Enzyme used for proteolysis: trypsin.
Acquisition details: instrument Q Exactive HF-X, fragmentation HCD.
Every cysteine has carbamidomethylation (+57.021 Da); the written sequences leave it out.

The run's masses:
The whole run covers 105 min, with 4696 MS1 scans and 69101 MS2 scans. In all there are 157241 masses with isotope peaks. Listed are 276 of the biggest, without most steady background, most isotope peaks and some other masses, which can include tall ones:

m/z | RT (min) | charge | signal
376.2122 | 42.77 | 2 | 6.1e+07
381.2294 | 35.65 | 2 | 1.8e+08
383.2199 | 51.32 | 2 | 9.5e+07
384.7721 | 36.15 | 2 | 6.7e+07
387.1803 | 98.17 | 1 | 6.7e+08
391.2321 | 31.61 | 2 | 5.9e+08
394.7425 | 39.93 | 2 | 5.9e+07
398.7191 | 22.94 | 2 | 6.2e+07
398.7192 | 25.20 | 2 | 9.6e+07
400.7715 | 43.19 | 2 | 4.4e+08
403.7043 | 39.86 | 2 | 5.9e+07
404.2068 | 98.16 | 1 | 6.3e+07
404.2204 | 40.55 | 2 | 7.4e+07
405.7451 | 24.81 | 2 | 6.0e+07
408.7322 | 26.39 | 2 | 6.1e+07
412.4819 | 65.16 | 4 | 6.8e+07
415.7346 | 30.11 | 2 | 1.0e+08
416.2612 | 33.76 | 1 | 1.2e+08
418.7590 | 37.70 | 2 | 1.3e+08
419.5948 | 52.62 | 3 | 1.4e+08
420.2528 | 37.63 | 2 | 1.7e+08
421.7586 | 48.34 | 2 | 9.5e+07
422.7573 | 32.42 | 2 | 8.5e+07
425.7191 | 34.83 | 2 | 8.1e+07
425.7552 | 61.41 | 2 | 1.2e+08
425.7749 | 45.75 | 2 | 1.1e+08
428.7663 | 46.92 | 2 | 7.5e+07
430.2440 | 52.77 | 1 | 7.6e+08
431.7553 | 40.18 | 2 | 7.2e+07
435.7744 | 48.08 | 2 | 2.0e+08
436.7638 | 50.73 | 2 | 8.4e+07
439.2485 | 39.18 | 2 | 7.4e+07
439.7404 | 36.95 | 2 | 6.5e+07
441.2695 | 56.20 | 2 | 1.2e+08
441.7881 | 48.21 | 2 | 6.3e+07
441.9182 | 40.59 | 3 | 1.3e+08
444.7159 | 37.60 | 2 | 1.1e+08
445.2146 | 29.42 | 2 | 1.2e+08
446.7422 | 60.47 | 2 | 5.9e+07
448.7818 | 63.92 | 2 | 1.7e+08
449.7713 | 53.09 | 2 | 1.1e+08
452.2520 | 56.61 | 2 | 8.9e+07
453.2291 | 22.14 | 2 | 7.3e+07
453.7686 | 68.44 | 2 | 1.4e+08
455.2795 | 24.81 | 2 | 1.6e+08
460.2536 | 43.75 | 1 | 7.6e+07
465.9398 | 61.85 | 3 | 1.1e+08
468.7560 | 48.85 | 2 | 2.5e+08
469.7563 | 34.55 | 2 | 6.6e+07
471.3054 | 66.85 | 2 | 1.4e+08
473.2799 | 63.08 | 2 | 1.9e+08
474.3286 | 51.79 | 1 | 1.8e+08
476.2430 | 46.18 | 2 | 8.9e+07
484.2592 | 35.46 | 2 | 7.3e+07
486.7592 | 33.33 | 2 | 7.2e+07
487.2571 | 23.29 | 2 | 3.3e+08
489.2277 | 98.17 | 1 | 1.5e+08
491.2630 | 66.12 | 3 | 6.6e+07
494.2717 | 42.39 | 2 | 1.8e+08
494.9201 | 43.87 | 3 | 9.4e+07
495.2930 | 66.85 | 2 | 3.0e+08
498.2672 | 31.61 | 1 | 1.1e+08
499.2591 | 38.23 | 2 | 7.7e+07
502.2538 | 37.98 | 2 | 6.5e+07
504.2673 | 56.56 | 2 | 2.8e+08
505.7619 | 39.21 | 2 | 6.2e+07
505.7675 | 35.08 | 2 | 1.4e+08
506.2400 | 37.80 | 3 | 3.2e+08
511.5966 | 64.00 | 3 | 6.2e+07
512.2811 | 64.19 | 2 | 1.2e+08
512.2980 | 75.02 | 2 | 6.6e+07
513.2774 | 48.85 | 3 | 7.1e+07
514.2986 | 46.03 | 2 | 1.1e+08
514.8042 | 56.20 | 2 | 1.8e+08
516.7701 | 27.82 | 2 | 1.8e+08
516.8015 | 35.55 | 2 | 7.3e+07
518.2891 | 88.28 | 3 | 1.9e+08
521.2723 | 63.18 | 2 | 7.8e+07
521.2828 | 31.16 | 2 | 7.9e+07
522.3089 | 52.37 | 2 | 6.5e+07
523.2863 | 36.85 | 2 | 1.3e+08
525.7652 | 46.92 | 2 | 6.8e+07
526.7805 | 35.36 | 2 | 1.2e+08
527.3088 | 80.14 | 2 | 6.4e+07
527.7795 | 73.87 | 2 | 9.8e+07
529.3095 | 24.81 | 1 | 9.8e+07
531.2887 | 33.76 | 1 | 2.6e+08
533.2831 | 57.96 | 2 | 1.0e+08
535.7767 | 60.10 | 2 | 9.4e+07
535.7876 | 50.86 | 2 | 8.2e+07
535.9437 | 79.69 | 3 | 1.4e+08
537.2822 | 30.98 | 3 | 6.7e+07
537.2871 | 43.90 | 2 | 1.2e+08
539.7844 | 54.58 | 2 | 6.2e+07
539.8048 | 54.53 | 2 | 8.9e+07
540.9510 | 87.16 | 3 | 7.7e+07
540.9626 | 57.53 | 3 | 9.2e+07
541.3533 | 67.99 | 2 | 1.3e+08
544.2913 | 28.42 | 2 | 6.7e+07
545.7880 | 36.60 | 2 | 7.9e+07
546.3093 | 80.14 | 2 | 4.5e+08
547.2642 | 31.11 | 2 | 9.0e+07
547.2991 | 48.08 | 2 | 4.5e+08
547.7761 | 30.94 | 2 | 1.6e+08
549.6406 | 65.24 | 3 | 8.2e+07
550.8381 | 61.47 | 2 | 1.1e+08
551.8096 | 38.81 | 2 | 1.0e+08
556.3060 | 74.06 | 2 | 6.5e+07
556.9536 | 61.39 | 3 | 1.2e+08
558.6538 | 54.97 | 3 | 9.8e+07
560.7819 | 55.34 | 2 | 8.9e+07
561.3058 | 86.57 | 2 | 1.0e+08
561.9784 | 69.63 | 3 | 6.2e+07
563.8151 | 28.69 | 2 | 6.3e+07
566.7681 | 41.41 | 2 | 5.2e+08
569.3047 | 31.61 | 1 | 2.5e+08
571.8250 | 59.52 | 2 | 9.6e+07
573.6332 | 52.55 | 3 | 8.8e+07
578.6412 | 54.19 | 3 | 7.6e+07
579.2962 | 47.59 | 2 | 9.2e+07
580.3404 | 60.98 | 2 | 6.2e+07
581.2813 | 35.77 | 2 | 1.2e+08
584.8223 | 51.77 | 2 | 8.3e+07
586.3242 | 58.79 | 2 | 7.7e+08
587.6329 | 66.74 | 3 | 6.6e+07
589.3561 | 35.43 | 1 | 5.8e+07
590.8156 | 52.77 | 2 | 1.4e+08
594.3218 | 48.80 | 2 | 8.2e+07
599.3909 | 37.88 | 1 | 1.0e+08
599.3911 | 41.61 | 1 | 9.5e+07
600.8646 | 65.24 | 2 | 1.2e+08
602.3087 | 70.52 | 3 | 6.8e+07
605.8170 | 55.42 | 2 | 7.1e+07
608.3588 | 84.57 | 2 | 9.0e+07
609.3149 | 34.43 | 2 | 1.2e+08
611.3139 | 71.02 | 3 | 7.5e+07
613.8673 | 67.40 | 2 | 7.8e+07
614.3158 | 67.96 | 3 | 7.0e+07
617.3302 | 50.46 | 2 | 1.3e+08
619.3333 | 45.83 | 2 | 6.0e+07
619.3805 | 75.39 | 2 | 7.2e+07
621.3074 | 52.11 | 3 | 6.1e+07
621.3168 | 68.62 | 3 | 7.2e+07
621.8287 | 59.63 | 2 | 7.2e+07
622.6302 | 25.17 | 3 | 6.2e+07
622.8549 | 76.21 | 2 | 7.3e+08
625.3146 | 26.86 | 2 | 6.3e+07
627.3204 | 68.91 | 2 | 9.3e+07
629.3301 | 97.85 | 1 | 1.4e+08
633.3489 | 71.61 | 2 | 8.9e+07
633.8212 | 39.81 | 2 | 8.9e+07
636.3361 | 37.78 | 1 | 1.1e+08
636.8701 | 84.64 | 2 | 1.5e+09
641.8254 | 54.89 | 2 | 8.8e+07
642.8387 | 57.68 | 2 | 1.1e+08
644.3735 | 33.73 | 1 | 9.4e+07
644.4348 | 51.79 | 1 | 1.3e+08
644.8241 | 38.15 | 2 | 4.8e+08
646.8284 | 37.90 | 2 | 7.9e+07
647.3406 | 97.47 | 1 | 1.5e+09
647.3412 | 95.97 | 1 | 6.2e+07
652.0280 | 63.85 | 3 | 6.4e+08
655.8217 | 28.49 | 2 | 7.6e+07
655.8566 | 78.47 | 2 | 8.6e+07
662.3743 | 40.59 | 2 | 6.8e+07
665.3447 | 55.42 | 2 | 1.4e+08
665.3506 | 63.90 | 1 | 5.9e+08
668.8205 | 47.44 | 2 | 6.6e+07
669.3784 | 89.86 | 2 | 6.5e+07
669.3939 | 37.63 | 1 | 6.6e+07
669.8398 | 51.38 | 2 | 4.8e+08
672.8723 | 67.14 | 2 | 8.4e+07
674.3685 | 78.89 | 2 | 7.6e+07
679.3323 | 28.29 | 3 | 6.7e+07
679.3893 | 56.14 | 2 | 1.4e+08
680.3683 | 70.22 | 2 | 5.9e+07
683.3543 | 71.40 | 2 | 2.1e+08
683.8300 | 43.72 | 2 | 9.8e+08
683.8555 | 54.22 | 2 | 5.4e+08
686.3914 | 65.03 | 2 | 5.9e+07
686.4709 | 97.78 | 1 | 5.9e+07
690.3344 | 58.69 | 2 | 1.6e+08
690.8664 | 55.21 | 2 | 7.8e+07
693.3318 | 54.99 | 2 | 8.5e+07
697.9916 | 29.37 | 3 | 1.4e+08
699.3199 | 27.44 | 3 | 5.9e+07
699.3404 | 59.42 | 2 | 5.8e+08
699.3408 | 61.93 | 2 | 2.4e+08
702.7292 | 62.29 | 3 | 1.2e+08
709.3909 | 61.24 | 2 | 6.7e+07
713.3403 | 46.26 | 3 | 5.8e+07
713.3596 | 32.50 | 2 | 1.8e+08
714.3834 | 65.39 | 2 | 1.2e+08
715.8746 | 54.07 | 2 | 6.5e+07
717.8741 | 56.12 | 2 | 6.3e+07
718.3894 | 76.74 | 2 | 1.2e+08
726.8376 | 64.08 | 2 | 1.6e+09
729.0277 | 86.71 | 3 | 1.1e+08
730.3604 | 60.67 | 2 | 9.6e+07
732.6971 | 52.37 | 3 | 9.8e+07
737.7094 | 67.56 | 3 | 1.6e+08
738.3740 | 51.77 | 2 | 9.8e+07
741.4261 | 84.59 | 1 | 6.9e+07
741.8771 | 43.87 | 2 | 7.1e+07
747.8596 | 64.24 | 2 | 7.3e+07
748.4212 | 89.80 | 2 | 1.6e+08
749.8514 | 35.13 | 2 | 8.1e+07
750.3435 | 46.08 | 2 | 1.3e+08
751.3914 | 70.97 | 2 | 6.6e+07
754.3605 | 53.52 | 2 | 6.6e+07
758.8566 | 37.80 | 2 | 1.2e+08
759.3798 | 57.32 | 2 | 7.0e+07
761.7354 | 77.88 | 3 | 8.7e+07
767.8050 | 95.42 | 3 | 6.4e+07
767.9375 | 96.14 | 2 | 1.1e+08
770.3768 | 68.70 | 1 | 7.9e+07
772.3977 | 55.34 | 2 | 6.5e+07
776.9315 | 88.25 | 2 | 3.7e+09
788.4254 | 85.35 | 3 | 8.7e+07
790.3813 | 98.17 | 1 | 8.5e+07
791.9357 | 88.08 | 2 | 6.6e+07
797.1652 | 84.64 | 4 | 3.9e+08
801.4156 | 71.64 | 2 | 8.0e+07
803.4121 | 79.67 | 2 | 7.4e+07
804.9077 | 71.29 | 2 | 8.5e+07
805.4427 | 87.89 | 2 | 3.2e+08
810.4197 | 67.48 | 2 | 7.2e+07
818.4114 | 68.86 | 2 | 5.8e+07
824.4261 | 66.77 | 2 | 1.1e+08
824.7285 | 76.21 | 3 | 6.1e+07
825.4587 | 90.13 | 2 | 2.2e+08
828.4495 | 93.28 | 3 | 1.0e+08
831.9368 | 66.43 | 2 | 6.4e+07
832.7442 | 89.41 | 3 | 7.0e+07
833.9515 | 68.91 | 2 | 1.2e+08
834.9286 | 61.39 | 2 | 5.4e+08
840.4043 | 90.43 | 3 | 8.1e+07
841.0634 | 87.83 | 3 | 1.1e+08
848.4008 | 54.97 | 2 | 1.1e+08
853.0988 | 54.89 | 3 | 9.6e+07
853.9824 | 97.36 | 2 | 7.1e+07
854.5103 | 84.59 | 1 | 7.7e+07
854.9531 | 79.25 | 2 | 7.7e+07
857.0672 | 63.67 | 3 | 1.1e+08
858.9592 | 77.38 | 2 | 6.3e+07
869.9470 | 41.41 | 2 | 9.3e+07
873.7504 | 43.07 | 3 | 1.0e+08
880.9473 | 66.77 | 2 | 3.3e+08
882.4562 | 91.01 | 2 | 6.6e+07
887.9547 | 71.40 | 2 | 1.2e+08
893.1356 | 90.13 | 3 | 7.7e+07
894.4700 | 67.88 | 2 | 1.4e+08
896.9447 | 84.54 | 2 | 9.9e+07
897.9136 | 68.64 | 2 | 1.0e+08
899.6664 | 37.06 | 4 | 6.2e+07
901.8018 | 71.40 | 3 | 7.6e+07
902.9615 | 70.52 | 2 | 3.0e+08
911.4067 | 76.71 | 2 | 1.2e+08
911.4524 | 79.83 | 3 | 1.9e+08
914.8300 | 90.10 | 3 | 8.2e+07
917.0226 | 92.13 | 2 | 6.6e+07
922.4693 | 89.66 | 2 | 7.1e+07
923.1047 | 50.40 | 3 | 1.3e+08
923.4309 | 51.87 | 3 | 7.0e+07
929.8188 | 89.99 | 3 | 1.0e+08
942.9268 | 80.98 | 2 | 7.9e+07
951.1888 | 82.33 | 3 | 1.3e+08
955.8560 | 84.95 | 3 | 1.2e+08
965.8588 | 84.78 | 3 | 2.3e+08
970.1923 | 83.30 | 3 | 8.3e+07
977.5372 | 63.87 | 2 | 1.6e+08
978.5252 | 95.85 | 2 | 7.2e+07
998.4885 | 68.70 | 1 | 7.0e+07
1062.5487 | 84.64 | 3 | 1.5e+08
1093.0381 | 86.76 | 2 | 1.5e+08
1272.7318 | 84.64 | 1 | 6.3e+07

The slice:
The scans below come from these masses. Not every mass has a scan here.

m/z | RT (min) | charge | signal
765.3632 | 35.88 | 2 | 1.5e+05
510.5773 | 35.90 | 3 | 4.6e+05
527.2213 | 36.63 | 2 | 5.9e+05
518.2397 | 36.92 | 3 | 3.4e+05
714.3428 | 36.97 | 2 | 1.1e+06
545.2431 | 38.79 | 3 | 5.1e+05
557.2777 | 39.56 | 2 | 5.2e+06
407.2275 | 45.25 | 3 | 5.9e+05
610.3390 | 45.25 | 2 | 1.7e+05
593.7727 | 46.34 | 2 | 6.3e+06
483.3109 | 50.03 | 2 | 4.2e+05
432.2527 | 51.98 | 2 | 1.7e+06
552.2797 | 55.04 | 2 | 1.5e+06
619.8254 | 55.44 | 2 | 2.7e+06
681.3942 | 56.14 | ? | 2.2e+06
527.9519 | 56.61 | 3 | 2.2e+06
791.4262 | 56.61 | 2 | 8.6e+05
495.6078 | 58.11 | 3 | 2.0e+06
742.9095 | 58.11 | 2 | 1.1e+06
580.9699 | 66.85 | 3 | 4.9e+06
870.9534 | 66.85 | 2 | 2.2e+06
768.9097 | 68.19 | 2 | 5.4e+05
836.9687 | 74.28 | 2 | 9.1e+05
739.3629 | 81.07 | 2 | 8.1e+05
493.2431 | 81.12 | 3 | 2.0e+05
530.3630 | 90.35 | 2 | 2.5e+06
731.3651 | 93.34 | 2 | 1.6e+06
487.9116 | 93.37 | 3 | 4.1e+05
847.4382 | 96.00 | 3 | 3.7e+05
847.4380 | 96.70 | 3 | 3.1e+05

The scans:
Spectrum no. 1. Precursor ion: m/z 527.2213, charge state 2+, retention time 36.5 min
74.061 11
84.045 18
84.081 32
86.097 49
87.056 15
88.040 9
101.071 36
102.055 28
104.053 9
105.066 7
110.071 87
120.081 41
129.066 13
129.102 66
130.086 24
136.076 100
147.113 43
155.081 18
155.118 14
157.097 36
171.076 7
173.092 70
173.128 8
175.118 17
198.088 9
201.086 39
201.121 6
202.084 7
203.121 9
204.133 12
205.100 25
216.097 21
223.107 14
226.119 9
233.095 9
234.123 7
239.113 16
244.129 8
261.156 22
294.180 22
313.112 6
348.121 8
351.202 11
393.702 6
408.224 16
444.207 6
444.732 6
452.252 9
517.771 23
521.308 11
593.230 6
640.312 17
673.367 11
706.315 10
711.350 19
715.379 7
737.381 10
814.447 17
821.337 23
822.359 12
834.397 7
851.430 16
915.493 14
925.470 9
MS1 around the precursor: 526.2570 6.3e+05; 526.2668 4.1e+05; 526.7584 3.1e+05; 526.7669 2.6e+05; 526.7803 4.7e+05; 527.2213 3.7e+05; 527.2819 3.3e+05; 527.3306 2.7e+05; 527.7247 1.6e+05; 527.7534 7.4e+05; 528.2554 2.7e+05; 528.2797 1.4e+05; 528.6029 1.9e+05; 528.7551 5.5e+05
Candidates:
#1 TMDLEECR 0.90
Fragment annotation: 74.061 [a1]; 84.045 [imm E-H2O]; 86.097 [imm L/I]; 88.040 [imm D]; 102.055 [imm E]; 104.053 [imm M]; 175.118 [y1]; 205.100 [a2]; 233.095 [b2]; 348.121 [b3]; 593.230 [y4]; 706.315 [y5]; 821.337 [y6]

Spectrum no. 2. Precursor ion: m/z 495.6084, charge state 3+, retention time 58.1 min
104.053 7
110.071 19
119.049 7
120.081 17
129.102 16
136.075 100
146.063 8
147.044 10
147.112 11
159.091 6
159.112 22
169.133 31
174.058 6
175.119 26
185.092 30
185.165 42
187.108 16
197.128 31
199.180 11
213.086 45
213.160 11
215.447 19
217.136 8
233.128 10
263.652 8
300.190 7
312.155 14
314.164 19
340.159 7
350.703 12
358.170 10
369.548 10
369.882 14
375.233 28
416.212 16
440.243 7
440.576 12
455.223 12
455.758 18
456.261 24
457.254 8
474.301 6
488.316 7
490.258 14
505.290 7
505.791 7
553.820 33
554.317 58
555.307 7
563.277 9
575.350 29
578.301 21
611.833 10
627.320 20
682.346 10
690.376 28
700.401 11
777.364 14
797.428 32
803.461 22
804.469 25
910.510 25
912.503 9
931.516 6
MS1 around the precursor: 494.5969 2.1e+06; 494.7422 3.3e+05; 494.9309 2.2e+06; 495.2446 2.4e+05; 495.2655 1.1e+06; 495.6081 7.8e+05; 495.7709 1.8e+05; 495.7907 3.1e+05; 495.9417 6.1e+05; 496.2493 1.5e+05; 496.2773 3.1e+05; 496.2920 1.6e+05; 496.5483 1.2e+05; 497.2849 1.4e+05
Candidates:
#1 NKDPVQLDSLSIR 0.99
Fragment annotation: 175.119 [y1]; 340.159 [b3-H2O]; 358.170 [b3]; 375.233 [y3]; 455.223 [b4]; 457.254 [y8-H2O++]; 488.316 [y4]; 575.350 [y5]; 682.346 [b6]; 690.376 [y6]; 803.461 [y7]; 931.516 [y8]

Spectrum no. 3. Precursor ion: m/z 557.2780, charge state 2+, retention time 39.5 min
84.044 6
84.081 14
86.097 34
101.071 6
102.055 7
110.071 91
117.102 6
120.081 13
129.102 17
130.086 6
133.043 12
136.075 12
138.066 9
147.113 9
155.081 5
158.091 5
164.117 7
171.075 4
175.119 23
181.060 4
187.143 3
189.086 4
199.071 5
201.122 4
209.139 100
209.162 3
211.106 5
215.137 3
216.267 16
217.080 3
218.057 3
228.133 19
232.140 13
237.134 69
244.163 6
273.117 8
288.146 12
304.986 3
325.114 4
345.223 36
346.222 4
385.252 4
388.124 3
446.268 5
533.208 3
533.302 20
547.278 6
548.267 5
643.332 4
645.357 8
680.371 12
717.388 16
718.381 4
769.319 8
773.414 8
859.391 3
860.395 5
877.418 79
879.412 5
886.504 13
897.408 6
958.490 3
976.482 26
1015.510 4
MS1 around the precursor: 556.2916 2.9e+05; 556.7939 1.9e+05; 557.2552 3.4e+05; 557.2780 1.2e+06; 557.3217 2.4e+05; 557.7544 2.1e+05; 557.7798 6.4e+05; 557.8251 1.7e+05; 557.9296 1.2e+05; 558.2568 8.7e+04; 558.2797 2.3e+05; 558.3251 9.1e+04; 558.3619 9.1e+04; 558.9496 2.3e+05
Candidates:
#1 HVCGLSDLGR 0.99
Fragment annotation: 86.097 [imm L/I]; 110.071 [imm H]; 133.043 [imm C(cam)]; 158.091 [y1-NH3]; 175.119 [y1]; 201.122 [int(LS)]; 209.139 [a2]; 218.057 [int(CG)]; 232.140 [y2]; 237.134 [b2]; 345.223 [y3]; 547.278 [y5]; 548.267 [precursor-H2O++]; 717.388 [y7]; 860.395 [y8-NH3]; 877.418 [y8]; 976.482 [y9]

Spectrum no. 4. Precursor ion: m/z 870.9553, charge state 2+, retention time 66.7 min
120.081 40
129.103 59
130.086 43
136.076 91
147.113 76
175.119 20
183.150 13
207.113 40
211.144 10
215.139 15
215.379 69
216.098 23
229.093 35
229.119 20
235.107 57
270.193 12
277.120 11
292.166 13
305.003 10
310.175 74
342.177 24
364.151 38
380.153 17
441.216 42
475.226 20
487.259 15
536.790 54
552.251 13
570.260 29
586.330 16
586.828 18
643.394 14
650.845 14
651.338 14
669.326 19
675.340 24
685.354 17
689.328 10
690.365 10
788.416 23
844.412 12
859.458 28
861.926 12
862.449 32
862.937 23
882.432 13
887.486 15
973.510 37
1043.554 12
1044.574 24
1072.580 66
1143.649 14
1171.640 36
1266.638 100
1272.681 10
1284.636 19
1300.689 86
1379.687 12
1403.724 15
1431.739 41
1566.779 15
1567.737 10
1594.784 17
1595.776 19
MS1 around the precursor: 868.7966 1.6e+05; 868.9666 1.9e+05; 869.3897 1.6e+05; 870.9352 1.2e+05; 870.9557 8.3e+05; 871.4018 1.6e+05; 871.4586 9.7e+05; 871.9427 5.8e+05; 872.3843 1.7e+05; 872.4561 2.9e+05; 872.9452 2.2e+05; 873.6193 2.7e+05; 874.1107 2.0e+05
Candidates:
#1 RLPIYTDNVVEMYK 0.99
Fragment annotation: 129.103 [y1-H2O]; 130.086 [y1-NH3]; 136.076 [imm Y]; 147.113 [y1]; 183.150 [int(LP-CO)]; 211.144 [int(LP)]; 229.119 [int(VE)]; 270.193 [b2]; 292.166 [y2-H2O]; 310.175 [y2]; 441.216 [y3]; 487.259 [b8++]; 536.790 [b9++]; 552.251 [y4-H2O]; 570.260 [y4]; 586.330 [b10++]; 586.828 [b10++ iso1]; 643.394 [b5]; 650.845 [b11++]; 669.326 [y5]; 859.458 [b7]; 862.449 [precursor-NH3++]; 882.432 [y7]; 973.510 [b8]; 1072.580 [b9]; 1143.649 [a10]; 1171.640 [b10]; 1300.689 [b11]; 1431.739 [b12]; 1566.779 [y13-H2O]; 1594.784 [b13]; 1595.776 [b13 iso1]

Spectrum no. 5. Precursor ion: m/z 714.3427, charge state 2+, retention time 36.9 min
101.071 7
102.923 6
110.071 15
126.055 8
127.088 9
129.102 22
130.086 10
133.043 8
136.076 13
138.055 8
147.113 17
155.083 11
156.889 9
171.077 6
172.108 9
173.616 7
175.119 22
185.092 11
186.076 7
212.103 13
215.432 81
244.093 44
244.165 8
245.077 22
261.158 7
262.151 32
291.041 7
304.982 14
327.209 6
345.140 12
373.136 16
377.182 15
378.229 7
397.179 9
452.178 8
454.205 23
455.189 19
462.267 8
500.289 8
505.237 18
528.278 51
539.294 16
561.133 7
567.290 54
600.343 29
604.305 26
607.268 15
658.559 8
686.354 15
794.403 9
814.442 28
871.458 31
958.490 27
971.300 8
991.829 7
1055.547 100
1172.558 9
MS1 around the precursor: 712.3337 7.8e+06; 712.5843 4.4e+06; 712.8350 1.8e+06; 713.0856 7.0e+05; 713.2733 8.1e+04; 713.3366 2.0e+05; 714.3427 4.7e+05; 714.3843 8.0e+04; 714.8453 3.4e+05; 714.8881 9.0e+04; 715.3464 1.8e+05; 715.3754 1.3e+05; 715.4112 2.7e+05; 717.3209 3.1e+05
Candidates:
#1 AGDEPSGPIVQDSR 0.99
Fragment annotation: 101.071 [a2]; 127.088 [int(GP-CO)]; 155.083 [int(GP)]; 175.119 [y1]; 185.092 [int(PS)]; 244.093 [b3]; 245.077 [int(DE)]; 262.151 [y2]; 345.140 [a4]; 373.136 [b4]; 377.182 [y3]; 452.178 [b5-H2O]; 505.237 [y4]; 528.278 [y10++]; 604.305 [y5]; 814.442 [y7]; 871.458 [y8]; 958.490 [y9]; 1055.547 [y10]

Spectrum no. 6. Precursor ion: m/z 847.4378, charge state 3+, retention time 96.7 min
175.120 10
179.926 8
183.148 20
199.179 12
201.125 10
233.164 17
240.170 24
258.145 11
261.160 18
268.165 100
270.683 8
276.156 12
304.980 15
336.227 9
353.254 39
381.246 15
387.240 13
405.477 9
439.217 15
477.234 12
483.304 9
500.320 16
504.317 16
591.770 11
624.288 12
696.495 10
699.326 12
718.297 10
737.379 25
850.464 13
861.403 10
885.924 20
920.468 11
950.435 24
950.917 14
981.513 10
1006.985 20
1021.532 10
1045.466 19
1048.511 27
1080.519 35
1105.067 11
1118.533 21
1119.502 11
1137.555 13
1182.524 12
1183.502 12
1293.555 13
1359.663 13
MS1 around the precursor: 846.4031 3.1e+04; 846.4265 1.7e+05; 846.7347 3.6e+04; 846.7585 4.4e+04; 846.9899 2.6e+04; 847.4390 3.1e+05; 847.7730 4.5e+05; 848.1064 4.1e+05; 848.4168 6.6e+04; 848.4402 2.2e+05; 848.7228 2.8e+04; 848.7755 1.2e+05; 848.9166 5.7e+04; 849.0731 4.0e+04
Candidates:
#1 GPLIFLEYALLQHSMQM[Oxidation]LYEK 0.85
#2 GPLIFLEYALLQHSM[Oxidation]QMLYEK 0.15
Fragment annotation, taking the likeliest candidate: 233.164 [int(IF-CO)]; 240.170 [a3]; 258.145 [y2-H2O]; 261.160 [int(IF)]; 268.165 [b3]; 276.156 [y2]; 353.254 [a4]; 381.246 [b4]; 439.217 [y3]; 477.234 [int(LEYA)]; 591.770 [y9++]; 699.326 [y5]; 885.924 [y14++]; 950.435 [y15++]; 1006.985 [y16++]; 1045.466 [y8]; 1080.519 [y17++]; 1182.524 [y9]; 1293.555 [y10-NH3]; 1359.663 [y11-CH4SO]

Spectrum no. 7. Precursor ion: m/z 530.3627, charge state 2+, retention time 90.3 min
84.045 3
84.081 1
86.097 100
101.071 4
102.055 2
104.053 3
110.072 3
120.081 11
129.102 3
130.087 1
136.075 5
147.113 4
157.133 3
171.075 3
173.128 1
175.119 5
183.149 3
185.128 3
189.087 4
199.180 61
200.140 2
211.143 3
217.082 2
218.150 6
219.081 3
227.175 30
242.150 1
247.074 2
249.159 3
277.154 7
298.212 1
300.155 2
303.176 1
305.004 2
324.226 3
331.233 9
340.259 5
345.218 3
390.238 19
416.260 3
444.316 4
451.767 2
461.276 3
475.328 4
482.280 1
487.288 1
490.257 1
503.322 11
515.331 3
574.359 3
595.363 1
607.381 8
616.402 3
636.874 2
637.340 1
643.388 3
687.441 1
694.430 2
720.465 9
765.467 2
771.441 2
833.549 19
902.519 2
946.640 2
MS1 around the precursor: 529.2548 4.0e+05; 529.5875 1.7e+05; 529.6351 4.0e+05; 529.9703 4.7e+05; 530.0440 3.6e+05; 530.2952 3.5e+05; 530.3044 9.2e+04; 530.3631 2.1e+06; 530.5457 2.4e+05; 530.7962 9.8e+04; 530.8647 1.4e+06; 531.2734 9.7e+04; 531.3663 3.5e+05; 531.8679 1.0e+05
Candidates:
#1 IILLYIIAK 0.99
Fragment annotation: 84.081 [imm K-NH3]; 86.097 [imm L/I]; 129.102 [y1-H2O]; 130.087 [y1-NH3]; 136.075 [imm Y]; 147.113 [y1]; 157.133 [int(IA-CO)]; 185.128 [int(IA)]; 199.180 [a2]; 200.140 [y2-H2O]; 218.150 [y2]; 227.175 [b2]; 249.159 [int(LY-CO)]; 277.154 [int(LY)]; 298.212 [int(IIA)]; 331.233 [y3]; 340.259 [b3]; 390.238 [int(LLY)]; 444.316 [y4]; 461.276 [int(YIIA)]; 503.322 [int(ILLY)]; 607.381 [y5]; 616.402 [b5]; 720.465 [y6]; 833.549 [y7]; 946.640 [y8]

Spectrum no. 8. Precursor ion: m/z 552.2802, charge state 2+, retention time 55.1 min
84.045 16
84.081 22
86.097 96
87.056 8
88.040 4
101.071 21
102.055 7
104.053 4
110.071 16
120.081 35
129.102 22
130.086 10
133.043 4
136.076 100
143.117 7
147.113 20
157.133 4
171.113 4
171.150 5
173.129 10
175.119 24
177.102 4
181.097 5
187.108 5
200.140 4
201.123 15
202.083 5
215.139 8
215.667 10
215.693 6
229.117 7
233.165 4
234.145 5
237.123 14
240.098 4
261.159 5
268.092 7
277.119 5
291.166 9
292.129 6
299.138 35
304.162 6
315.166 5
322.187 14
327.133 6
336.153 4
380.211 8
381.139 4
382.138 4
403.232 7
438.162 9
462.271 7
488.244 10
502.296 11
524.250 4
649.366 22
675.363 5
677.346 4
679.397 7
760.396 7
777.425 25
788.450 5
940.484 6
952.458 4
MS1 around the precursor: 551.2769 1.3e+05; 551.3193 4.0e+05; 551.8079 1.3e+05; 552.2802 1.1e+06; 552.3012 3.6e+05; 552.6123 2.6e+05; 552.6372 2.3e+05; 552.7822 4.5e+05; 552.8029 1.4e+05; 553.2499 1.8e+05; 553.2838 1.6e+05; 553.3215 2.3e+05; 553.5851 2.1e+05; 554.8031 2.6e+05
Candidates:
#1 YYQFVVER 0.99
Fragment annotation: 84.045 [imm E-H2O]; 101.071 [imm Q]; 102.055 [imm E]; 120.081 [imm F]; 136.076 [imm Y]; 175.119 [y1]; 299.138 [a2]; 304.162 [y2]; 327.133 [b2]; 380.211 [y6-H2O++]; 403.232 [y3]; 438.162 [b3-NH3]; 502.296 [y4]; 649.366 [y5]; 760.396 [y6-NH3]; 777.425 [y6]; 940.484 [y7]

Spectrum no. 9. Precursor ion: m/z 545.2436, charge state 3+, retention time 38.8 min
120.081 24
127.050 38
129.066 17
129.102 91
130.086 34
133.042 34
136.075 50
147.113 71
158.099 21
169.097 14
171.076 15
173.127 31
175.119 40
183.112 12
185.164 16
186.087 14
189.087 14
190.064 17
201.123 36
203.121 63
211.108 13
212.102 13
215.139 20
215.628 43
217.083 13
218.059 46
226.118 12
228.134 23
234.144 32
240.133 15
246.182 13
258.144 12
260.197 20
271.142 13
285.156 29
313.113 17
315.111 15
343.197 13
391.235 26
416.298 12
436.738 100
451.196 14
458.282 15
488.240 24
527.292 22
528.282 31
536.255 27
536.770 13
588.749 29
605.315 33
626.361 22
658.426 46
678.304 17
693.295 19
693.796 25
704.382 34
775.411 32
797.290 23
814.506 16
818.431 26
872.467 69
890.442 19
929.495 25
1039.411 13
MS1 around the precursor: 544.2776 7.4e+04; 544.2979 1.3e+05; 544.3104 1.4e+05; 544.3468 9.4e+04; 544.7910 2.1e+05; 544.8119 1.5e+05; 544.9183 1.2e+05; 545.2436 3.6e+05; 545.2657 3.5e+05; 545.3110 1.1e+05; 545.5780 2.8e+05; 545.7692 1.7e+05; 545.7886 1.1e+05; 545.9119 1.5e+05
Candidates:
#1 MVQVHELGCEGCSK 0.90
Fragment annotation: 129.102 [y1-H2O]; 130.086 [y1-NH3]; 133.042 [imm C(cam)]; 147.113 [y1]; 203.121 [a2]; 234.144 [y2]; 451.196 [y4]; 693.295 [y12-H2O++]; 693.796 [y12-NH3++]; 797.290 [y7]; 1039.411 [y9]

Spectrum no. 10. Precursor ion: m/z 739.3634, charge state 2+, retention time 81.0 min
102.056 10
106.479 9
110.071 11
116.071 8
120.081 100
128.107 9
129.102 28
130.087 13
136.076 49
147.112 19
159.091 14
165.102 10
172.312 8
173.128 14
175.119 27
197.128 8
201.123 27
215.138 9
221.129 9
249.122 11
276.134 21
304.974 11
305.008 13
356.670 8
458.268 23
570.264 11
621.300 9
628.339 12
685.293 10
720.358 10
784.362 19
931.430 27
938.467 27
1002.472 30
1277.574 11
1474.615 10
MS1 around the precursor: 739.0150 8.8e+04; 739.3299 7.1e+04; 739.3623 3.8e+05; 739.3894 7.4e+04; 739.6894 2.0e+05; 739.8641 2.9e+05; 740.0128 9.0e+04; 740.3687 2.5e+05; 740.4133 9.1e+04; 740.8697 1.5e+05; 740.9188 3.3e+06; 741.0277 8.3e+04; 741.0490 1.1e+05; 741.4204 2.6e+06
Candidates:
#1 VTFQAFVDFM[Oxidation]TR 0.99
Fragment annotation: 120.081 [imm F]; 173.128 [a2]; 175.119 [y1]; 201.123 [b2]; 221.129 [int(TF-CO)]; 249.122 [int(TF)]; 276.134 [int(FQ)]; 570.264 [y4]; 621.300 [y5-CH4SO]; 685.293 [y5]; 784.362 [y6]; 931.430 [y7]; 938.467 [y8-CH4SO]; 1002.472 [y8]; 1277.574 [y10]

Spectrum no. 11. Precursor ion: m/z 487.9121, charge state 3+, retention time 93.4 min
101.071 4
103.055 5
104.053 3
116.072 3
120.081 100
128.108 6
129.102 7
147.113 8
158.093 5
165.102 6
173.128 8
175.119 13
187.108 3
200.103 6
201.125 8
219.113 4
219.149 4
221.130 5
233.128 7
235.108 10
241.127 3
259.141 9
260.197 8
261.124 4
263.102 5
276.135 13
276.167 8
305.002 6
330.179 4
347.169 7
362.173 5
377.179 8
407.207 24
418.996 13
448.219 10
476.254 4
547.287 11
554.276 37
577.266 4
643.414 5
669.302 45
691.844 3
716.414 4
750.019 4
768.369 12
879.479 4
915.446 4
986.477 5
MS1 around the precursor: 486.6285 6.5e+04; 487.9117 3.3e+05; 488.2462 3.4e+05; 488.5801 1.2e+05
Against scan 10, this peptide measures about 16.00 Da lighter. Recurring here: scan 10's b2 and y1. Shifted by that mass: that scan's y4 to 554.276, y5 to 669.302, y6 to 768.369, y7 to 915.446, y8 to 986.477.
Candidates:
#1 VTFQAFVDFMTR 0.99
Fragment annotation: 101.071 [imm Q]; 104.053 [imm M]; 120.081 [imm F]; 158.093 [y1-NH3]; 173.128 [a2]; 175.119 [y1]; 200.103 [int(QA)]; 201.125 [b2]; 219.113 [int(AF)]; 235.108 [int(DF-CO)]; 259.141 [y2-NH3]; 263.102 [int(DF)]; 276.135 [int(FQ)]; 276.167 [y2]; 330.179 [b3-H2O]; 347.169 [int(FQA)]; 362.173 [int(FVD)]; 407.207 [y3]; 448.219 [int(TFQA)]; 476.254 [b4]; 547.287 [b5]; 554.276 [y4]; 669.302 [y5]; 768.369 [y6]; 915.446 [y7]; 986.477 [y8]

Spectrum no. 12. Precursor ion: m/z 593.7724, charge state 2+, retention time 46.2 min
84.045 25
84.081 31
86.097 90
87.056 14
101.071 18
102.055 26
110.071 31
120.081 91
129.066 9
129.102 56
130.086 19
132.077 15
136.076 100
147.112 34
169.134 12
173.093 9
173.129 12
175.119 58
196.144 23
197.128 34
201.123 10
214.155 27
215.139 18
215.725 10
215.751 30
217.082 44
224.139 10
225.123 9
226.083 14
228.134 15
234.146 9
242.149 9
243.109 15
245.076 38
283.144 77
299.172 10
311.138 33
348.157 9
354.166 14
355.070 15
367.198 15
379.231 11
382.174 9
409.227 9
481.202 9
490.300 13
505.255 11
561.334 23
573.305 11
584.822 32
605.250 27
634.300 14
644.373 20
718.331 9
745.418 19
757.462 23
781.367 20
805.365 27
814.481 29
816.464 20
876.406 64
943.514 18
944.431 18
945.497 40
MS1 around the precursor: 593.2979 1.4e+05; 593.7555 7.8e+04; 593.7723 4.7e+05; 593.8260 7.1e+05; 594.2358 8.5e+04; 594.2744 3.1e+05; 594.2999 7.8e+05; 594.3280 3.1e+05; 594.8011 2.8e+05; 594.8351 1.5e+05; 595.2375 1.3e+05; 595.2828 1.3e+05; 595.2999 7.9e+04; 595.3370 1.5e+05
Candidates:
#1 FYASIGDEER 0.99
Fragment annotation: 84.045 [imm E-H2O]; 86.097 [imm L/I]; 102.055 [imm E]; 120.081 [imm F]; 136.076 [imm Y]; 175.119 [y1]; 283.144 [a2]; 311.138 [b2]; 382.174 [b3]; 605.250 [y5]; 718.331 [y6]; 805.365 [y7]; 876.406 [y8]

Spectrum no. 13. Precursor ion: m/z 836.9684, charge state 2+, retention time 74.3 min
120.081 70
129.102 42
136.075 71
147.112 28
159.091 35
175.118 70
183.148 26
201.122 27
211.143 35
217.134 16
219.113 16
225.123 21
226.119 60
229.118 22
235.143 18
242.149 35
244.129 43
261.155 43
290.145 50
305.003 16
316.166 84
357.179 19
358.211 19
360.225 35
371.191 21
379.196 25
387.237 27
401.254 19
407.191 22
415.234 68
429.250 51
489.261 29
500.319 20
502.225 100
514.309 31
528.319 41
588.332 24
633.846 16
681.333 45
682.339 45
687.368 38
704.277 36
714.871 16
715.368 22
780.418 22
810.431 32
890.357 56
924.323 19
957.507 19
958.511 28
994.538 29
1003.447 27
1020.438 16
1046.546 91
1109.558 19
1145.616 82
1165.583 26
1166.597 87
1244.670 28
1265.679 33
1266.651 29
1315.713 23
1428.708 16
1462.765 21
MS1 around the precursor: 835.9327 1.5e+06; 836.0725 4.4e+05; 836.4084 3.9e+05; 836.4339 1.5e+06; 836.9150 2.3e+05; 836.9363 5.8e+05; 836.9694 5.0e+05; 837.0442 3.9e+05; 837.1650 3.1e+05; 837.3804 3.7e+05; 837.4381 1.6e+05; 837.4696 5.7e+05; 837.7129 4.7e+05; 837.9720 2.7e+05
Candidates:
#1 IPFAVVGSNTVVEVGGK 0.99
Fragment annotation: 120.081 [imm F]; 129.102 [y1-H2O]; 147.112 [y1]; 183.148 [a2]; 211.143 [b2]; 244.129 [y3-NH3]; 261.155 [y3]; 316.166 [int(PFA)]; 358.211 [b3]; 360.225 [y4]; 401.254 [a4]; 415.234 [int(PFAV)]; 429.250 [b4]; 489.261 [y5]; 500.319 [a5]; 528.319 [b5]; 588.332 [y6]; 780.418 [y16++]; 1046.546 [y11]; 1145.616 [y12]; 1244.670 [y13]; 1315.713 [y14]; 1462.765 [y15]
Likely also present: LQEVPHEGPMCDLLWSDPDDR/3 at m/z 837.05, with 175.118 [y1]; 242.149 [b2]; 290.145 [y2]; 371.191 [b3]; 502.225 [y4]; 704.277 [y6]; 890.357 [y7]; 1003.447 [y8]

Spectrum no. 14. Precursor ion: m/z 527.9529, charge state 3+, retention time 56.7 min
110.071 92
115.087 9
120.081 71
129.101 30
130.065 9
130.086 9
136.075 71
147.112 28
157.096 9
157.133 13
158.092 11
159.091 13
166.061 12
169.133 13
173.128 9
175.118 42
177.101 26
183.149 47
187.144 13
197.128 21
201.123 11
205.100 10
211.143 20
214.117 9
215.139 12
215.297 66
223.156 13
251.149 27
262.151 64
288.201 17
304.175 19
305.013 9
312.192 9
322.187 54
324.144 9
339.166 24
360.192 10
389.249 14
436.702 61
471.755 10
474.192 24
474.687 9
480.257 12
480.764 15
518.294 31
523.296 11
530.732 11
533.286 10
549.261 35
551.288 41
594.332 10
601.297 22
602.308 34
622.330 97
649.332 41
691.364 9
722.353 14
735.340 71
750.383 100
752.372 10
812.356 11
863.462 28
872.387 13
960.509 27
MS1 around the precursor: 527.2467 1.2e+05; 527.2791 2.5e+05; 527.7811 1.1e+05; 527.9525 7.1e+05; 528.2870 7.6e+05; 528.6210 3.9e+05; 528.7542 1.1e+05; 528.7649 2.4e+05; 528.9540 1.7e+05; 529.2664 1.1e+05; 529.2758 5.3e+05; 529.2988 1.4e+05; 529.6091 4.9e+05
Candidates:
#1 HLATGAAPITMETLR 0.99
Fragment annotation: 110.071 [imm H]; 158.092 [y1-NH3]; 175.118 [y1]; 183.149 [int(PI-CO)]; 187.144 [int(IT-CO)]; 197.128 [int(IT-H2O)]; 211.143 [int(PI)]; 215.139 [int(IT)]; 223.156 [a2]; 251.149 [b2]; 288.201 [y2]; 304.175 [b3-H2O]; 312.192 [int(PIT)]; 322.187 [b3]; 360.192 [b8++]; 389.249 [y3]; 471.755 [y8-H2O++]; 480.257 [b5]; 480.764 [y8++]; 518.294 [y4]; 523.296 [a6]; 533.286 [b6-H2O]; 551.288 [b6]; 594.332 [a7]; 622.330 [b7]; 649.332 [y5]; 750.383 [y6]; 863.462 [y7]; 960.509 [y8]

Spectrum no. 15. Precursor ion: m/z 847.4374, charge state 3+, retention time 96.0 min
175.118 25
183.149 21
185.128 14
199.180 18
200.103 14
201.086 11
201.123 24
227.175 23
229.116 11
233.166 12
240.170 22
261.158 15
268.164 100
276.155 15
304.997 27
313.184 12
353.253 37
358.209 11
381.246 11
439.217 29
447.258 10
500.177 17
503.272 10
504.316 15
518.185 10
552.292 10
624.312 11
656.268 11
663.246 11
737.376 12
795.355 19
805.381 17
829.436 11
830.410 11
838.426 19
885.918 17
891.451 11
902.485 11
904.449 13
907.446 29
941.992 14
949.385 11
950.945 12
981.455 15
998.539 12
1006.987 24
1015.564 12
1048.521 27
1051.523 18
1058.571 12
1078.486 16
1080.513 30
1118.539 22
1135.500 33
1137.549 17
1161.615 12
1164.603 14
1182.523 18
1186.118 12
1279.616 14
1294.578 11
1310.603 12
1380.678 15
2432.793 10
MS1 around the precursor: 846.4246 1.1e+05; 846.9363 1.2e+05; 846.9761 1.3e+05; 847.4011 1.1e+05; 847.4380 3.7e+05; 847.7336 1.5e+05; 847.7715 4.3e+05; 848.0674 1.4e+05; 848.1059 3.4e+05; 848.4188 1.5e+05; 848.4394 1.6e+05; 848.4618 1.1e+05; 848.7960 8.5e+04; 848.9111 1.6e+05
The same precursor as scan 6. A modification may sit on another residue here, which would move the fragments between the two sites. Recurring here: scan 6's b3, b4, y2, y3, y9, y14++, y16++ and y17++.
Candidates:
#1 GPLIFLEYALLQHSM[Oxidation]QMLYEK 0.55
#2 GPLIFLEYALLQHSMQM[Oxidation]LYEK 0.35
Fragment annotation, taking the likeliest candidate: 240.170 [a3]; 268.164 [b3]; 276.155 [y2]; 353.253 [a4]; 381.246 [b4]; 439.217 [y3]; 552.292 [y4]; 885.918 [y14++]; 1006.987 [y16++]; 1048.521 [y17-CH4SO++]; 1051.523 [b18++]; 1080.513 [y17++]; 1182.523 [y9]; 1310.603 [y10]

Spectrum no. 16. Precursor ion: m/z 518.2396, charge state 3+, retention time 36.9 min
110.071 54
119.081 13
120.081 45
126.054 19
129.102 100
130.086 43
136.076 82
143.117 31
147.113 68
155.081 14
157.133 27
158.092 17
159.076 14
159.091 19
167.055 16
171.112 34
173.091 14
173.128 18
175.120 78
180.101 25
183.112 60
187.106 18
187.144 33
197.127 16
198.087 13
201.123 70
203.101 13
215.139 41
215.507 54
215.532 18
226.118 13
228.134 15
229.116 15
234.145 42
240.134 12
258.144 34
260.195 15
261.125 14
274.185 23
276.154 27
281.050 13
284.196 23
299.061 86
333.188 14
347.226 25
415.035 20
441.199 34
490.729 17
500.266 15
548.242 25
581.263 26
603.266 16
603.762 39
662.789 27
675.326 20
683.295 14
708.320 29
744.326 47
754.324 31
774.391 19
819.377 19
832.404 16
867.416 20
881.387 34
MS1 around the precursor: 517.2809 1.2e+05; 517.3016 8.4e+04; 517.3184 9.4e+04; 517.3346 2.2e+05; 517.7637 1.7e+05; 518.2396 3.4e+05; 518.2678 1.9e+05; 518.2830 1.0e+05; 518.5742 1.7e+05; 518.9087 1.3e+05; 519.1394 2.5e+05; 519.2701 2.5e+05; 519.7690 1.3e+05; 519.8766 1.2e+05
Candidates:
#1 EVTQDVHYENYR 0.99
Fragment annotation: 110.071 [imm H]; 136.076 [imm Y]; 158.092 [y1-NH3]; 175.120 [y1]; 201.123 [a2]; 229.116 [b2]; 441.199 [y6++]; 490.729 [y7++]; 548.242 [y8++]; 581.263 [y4]; 603.266 [y9-H2O++]; 603.762 [y9-NH3++]; 662.789 [y10++]; 744.326 [y5]; 881.387 [y6]

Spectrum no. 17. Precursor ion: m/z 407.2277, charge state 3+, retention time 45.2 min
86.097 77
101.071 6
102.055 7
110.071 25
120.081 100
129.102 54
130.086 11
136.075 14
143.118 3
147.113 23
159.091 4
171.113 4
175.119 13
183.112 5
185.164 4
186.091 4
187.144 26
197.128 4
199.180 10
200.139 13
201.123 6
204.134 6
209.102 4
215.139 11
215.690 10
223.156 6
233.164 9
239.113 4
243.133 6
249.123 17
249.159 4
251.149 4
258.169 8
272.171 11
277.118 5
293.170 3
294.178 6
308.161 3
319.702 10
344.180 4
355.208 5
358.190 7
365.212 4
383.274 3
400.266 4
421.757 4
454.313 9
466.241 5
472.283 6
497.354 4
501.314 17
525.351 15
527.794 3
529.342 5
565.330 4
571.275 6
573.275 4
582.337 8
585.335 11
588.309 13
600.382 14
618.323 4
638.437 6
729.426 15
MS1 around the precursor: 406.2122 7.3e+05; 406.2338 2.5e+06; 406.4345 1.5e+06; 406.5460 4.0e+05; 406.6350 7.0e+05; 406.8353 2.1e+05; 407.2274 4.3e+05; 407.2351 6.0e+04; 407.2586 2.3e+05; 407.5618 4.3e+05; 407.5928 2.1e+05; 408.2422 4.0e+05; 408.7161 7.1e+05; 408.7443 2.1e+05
Candidates:
#1 FETLEVTKPR 0.99
Fragment annotation: 86.097 [imm L/I]; 102.055 [imm E]; 120.081 [imm F]; 175.119 [y1]; 183.112 [int(VT-H2O)]; 187.144 [int(TL-CO)]; 197.128 [int(TL-H2O)]; 201.123 [int(VT)]; 215.139 [int(TL)]; 243.133 [int(LE)]; 249.123 [a2]; 272.171 [y2]; 277.118 [b2]; 344.180 [int(ETL)]; 365.212 [y6++]; 400.266 [y3]; 421.757 [y7++]; 466.241 [b8-NH3++]; 472.283 [y8++]; 501.314 [y4]; 527.794 [y9-H2O++]; 600.382 [y5]; 729.426 [y6]

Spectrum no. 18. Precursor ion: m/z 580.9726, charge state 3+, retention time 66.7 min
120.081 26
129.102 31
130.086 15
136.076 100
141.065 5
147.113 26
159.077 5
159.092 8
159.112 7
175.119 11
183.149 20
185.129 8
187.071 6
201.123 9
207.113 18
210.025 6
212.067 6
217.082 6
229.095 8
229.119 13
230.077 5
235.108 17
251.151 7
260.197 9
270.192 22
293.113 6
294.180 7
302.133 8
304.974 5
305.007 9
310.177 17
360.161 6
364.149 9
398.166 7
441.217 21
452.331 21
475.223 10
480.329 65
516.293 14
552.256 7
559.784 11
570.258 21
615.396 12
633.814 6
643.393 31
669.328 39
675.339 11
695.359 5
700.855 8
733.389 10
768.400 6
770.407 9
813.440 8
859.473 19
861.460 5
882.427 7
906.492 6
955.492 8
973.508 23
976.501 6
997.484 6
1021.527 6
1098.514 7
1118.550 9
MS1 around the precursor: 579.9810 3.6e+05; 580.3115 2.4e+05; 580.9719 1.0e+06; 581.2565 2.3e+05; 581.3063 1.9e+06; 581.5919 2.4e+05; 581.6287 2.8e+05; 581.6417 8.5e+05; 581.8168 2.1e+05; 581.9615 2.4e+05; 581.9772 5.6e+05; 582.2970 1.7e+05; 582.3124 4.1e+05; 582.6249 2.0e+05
Same neutral mass as scan 4, at another charge and at about the same time. Shared peaks include that scan's b7, b8, y1, y2, y3, y4, y5 and y7.
Candidates:
#1 RLPIYTDNVVEMYK 0.99
Fragment annotation: 129.102 [y1-H2O]; 130.086 [y1-NH3]; 136.076 [imm Y]; 147.113 [y1]; 175.119 [b3-H2O++]; 201.123 [int(VE-CO)]; 217.082 [int(TD)]; 229.119 [int(VE)]; 230.077 [int(DN)]; 270.192 [b2]; 310.177 [y2]; 360.161 [int(VEM)]; 441.217 [y3]; 452.331 [a4]; 480.329 [b4]; 552.256 [y4-H2O]; 570.258 [y4]; 615.396 [a5]; 643.393 [b5]; 669.328 [y5]; 768.400 [y6]; 859.473 [b7]; 882.427 [y7]; 955.492 [b8-H2O]; 973.508 [b8]; 1098.514 [y9]

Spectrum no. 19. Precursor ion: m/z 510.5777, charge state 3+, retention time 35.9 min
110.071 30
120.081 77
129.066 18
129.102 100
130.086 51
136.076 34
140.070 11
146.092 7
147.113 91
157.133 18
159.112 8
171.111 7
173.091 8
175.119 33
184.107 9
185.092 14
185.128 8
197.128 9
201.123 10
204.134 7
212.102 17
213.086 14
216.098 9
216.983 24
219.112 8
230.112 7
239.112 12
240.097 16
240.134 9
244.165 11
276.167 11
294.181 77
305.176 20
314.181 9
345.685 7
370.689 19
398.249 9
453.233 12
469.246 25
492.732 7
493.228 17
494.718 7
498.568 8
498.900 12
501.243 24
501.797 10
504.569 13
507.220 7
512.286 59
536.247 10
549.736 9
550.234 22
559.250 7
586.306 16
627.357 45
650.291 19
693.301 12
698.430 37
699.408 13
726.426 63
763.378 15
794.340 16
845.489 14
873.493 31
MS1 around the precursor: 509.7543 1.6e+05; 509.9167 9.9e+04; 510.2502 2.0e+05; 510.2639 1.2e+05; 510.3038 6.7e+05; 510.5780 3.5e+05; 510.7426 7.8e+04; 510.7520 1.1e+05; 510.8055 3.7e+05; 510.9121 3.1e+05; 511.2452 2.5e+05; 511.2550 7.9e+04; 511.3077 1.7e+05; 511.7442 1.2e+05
Candidates:
#1 QTAIQGHTWCAEK 0.99
Fragment annotation: 110.071 [imm H]; 129.102 [y1-H2O]; 130.086 [y1-NH3]; 147.113 [y1]; 212.102 [b2-H2O]; 213.086 [b2-NH3]; 230.112 [b2]; 494.718 [y8++]; 504.569 [precursor-H2O+++]; 507.220 [y4]; 549.736 [y9-H2O++]; 550.234 [y9-NH3++]; 693.301 [y5]; 794.340 [y6]

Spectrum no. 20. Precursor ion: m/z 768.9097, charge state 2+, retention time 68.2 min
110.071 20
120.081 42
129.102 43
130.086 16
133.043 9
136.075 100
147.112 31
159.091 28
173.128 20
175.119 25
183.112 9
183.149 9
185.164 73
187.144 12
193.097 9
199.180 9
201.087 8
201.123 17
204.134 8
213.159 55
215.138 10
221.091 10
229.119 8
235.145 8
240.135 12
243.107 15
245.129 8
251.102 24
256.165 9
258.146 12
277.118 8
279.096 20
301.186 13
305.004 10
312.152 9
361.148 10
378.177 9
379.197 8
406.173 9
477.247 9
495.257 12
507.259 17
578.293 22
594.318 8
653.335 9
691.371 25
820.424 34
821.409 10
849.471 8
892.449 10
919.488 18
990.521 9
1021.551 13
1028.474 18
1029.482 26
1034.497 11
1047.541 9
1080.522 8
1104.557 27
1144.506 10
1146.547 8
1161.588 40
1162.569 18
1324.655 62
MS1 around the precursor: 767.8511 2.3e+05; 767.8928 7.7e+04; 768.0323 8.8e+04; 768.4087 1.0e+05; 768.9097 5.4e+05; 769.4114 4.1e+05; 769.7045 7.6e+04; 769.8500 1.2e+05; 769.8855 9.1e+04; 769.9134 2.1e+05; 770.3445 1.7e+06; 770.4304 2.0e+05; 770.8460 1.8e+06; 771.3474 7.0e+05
Candidates:
#1 IVYGGGAVELACSLK 0.99
Fragment annotation: 129.102 [y1-H2O]; 130.086 [y1-NH3]; 133.043 [imm C(cam)]; 136.075 [imm Y]; 147.112 [y1]; 173.128 [int(SL-CO)]; 183.112 [int(SL-H2O)]; 185.164 [a2]; 193.097 [int(YG-CO)]; 201.123 [int(SL)]; 213.159 [b2]; 221.091 [int(YG)]; 229.119 [int(VE)]; 243.107 [int(GGGA)]; 507.259 [y4]; 578.293 [y5]; 691.371 [y6]; 820.424 [y7]; 919.488 [y8]; 990.521 [y9]; 1047.541 [y10]; 1104.557 [y11]; 1161.588 [y12]; 1324.655 [y13]

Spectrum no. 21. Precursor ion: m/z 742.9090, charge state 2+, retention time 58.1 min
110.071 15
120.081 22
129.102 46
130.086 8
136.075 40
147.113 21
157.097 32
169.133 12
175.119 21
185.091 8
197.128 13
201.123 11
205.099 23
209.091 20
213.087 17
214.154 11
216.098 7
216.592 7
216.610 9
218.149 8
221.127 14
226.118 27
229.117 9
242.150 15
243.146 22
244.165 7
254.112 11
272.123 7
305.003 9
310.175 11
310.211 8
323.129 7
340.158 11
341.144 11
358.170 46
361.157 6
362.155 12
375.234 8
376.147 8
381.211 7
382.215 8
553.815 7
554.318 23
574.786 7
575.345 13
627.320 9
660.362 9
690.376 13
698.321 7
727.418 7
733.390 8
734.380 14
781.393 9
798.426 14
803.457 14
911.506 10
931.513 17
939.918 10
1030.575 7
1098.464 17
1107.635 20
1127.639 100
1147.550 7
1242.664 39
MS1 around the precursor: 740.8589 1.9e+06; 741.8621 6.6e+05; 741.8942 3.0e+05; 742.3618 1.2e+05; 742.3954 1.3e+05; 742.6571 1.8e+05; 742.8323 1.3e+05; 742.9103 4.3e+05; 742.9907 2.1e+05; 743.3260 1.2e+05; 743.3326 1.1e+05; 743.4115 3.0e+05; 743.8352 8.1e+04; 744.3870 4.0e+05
The same neutral mass as scan 2, in a different charge state and at about the same time. Shared peaks include scan 2's b3, y1, y3, y5, y6, y7 and y8.
Candidates:
#1 NKDPVQLDSLSIR 0.99
Fragment annotation: 175.119 [y1]; 226.118 [b2-NH3]; 243.146 [b2]; 340.158 [b3-H2O]; 341.144 [b3-NH3]; 358.170 [b3]; 375.234 [y3]; 575.345 [y5]; 690.376 [y6]; 734.380 [precursor-NH3++]; 803.457 [y7]; 931.513 [y8]; 1030.575 [y9]; 1127.639 [y10]; 1242.664 [y11]

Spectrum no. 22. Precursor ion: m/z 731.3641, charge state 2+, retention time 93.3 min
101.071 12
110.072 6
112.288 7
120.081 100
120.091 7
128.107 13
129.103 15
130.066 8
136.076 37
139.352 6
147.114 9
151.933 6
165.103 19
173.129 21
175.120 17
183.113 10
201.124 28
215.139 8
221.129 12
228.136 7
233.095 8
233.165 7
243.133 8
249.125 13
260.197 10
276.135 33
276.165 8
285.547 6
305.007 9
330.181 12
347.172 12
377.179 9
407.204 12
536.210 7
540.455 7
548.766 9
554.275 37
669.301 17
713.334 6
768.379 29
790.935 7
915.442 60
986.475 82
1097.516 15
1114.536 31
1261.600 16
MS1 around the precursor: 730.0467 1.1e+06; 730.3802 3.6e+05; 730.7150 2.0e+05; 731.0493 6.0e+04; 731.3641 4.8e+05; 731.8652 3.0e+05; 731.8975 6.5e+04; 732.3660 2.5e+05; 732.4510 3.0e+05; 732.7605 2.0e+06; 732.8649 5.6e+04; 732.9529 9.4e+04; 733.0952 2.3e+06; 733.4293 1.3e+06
The same neutral mass as scan 11, at another charge and at about the same time. Shared peaks include that scan's y1, y2, y3, y4, y5, y6, y7 and y8.
Candidates:
#1 VTFQAFVDFMTR 0.99
Fragment annotation: 101.071 [imm Q]; 120.081 [imm F]; 173.129 [a2]; 175.120 [y1]; 183.113 [b2-H2O]; 201.124 [b2]; 221.129 [int(TF-CO)]; 233.095 [int(MT)]; 249.125 [int(TF)]; 276.135 [int(FQ)]; 276.165 [y2]; 330.181 [b3-H2O]; 347.172 [int(FQA)]; 377.179 [int(TFQ)]; 407.204 [y3]; 548.766 [y9-H2O++]; 554.275 [y4]; 669.301 [y5]; 768.379 [y6]; 915.442 [y7]; 986.475 [y8]; 1097.516 [y9-NH3]; 1114.536 [y9]; 1261.600 [y10]

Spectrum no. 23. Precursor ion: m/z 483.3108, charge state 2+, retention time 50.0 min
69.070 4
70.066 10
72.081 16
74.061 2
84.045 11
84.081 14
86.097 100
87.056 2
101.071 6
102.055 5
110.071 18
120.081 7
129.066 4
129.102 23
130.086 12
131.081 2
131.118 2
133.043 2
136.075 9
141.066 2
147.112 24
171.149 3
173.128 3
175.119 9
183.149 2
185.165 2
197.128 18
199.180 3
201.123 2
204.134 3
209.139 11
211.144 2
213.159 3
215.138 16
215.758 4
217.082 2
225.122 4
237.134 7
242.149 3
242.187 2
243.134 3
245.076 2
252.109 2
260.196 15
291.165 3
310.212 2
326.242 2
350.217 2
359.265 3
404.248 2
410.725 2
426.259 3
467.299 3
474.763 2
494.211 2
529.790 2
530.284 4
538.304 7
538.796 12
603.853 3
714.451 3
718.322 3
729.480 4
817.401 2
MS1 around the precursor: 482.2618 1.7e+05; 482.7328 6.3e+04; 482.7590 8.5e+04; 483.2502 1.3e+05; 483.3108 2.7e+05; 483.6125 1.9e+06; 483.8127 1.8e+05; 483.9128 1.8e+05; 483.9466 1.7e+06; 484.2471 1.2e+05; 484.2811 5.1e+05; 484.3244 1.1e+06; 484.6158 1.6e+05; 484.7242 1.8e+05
Candidates:
#1 HVILVLSGK 0.99
Fragment annotation: 72.081 [imm V]; 84.081 [imm K-NH3]; 86.097 [imm L/I]; 110.071 [imm H]; 129.102 [y1-H2O]; 130.086 [y1-NH3]; 147.112 [y1]; 173.128 [int(LS-CO)]; 185.165 [int(VI-CO)]; 201.123 [int(LS)]; 204.134 [y2]; 209.139 [a2]; 213.159 [int(VI)]; 237.134 [b2]; 291.165 [y3]; 326.242 [int(VIL)]; 350.217 [b3]; 404.248 [y4]; 729.480 [y7]

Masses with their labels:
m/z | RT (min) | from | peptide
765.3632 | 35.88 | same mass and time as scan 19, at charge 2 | QTAIQGHTWCAEK
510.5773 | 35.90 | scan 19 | QTAIQGHTWCAEK
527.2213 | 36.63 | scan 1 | TMDLEECR
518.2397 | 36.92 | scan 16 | EVTQDVHYENYR
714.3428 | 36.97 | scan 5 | AGDEPSGPIVQDSR
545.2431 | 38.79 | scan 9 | MVQVHELGCEGCSK
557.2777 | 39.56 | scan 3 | HVCGLSDLGR
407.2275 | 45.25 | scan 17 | FETLEVTKPR
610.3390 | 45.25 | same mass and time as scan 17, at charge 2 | FETLEVTKPR
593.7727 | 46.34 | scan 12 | FYASIGDEER
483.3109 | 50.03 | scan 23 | HVILVLSGK
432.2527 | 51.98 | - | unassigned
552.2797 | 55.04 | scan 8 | YYQFVVER
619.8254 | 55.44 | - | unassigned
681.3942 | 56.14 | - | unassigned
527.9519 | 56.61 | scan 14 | HLATGAAPITMETLR
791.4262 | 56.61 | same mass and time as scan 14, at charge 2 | HLATGAAPITMETLR
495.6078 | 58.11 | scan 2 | NKDPVQLDSLSIR
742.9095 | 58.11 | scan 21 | NKDPVQLDSLSIR
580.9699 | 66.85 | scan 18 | RLPIYTDNVVEMYK
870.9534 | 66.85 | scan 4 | RLPIYTDNVVEMYK
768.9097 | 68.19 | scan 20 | IVYGGGAVELACSLK
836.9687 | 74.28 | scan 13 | IPFAVVGSNTVVEVGGK
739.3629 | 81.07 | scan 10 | VTFQAFVDFM[Oxidation]TR
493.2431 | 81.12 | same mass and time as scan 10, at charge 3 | VTFQAFVDFM[Oxidation]TR
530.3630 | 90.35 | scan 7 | IILLYIIAK
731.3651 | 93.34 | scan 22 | VTFQAFVDFMTR
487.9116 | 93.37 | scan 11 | VTFQAFVDFMTR
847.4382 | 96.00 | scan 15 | GPLIFLEYALLQHSM[Oxidation]QMLYEK (site uncertain)
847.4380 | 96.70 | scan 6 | GPLIFLEYALLQHSMQM[Oxidation]LYEK (site uncertain)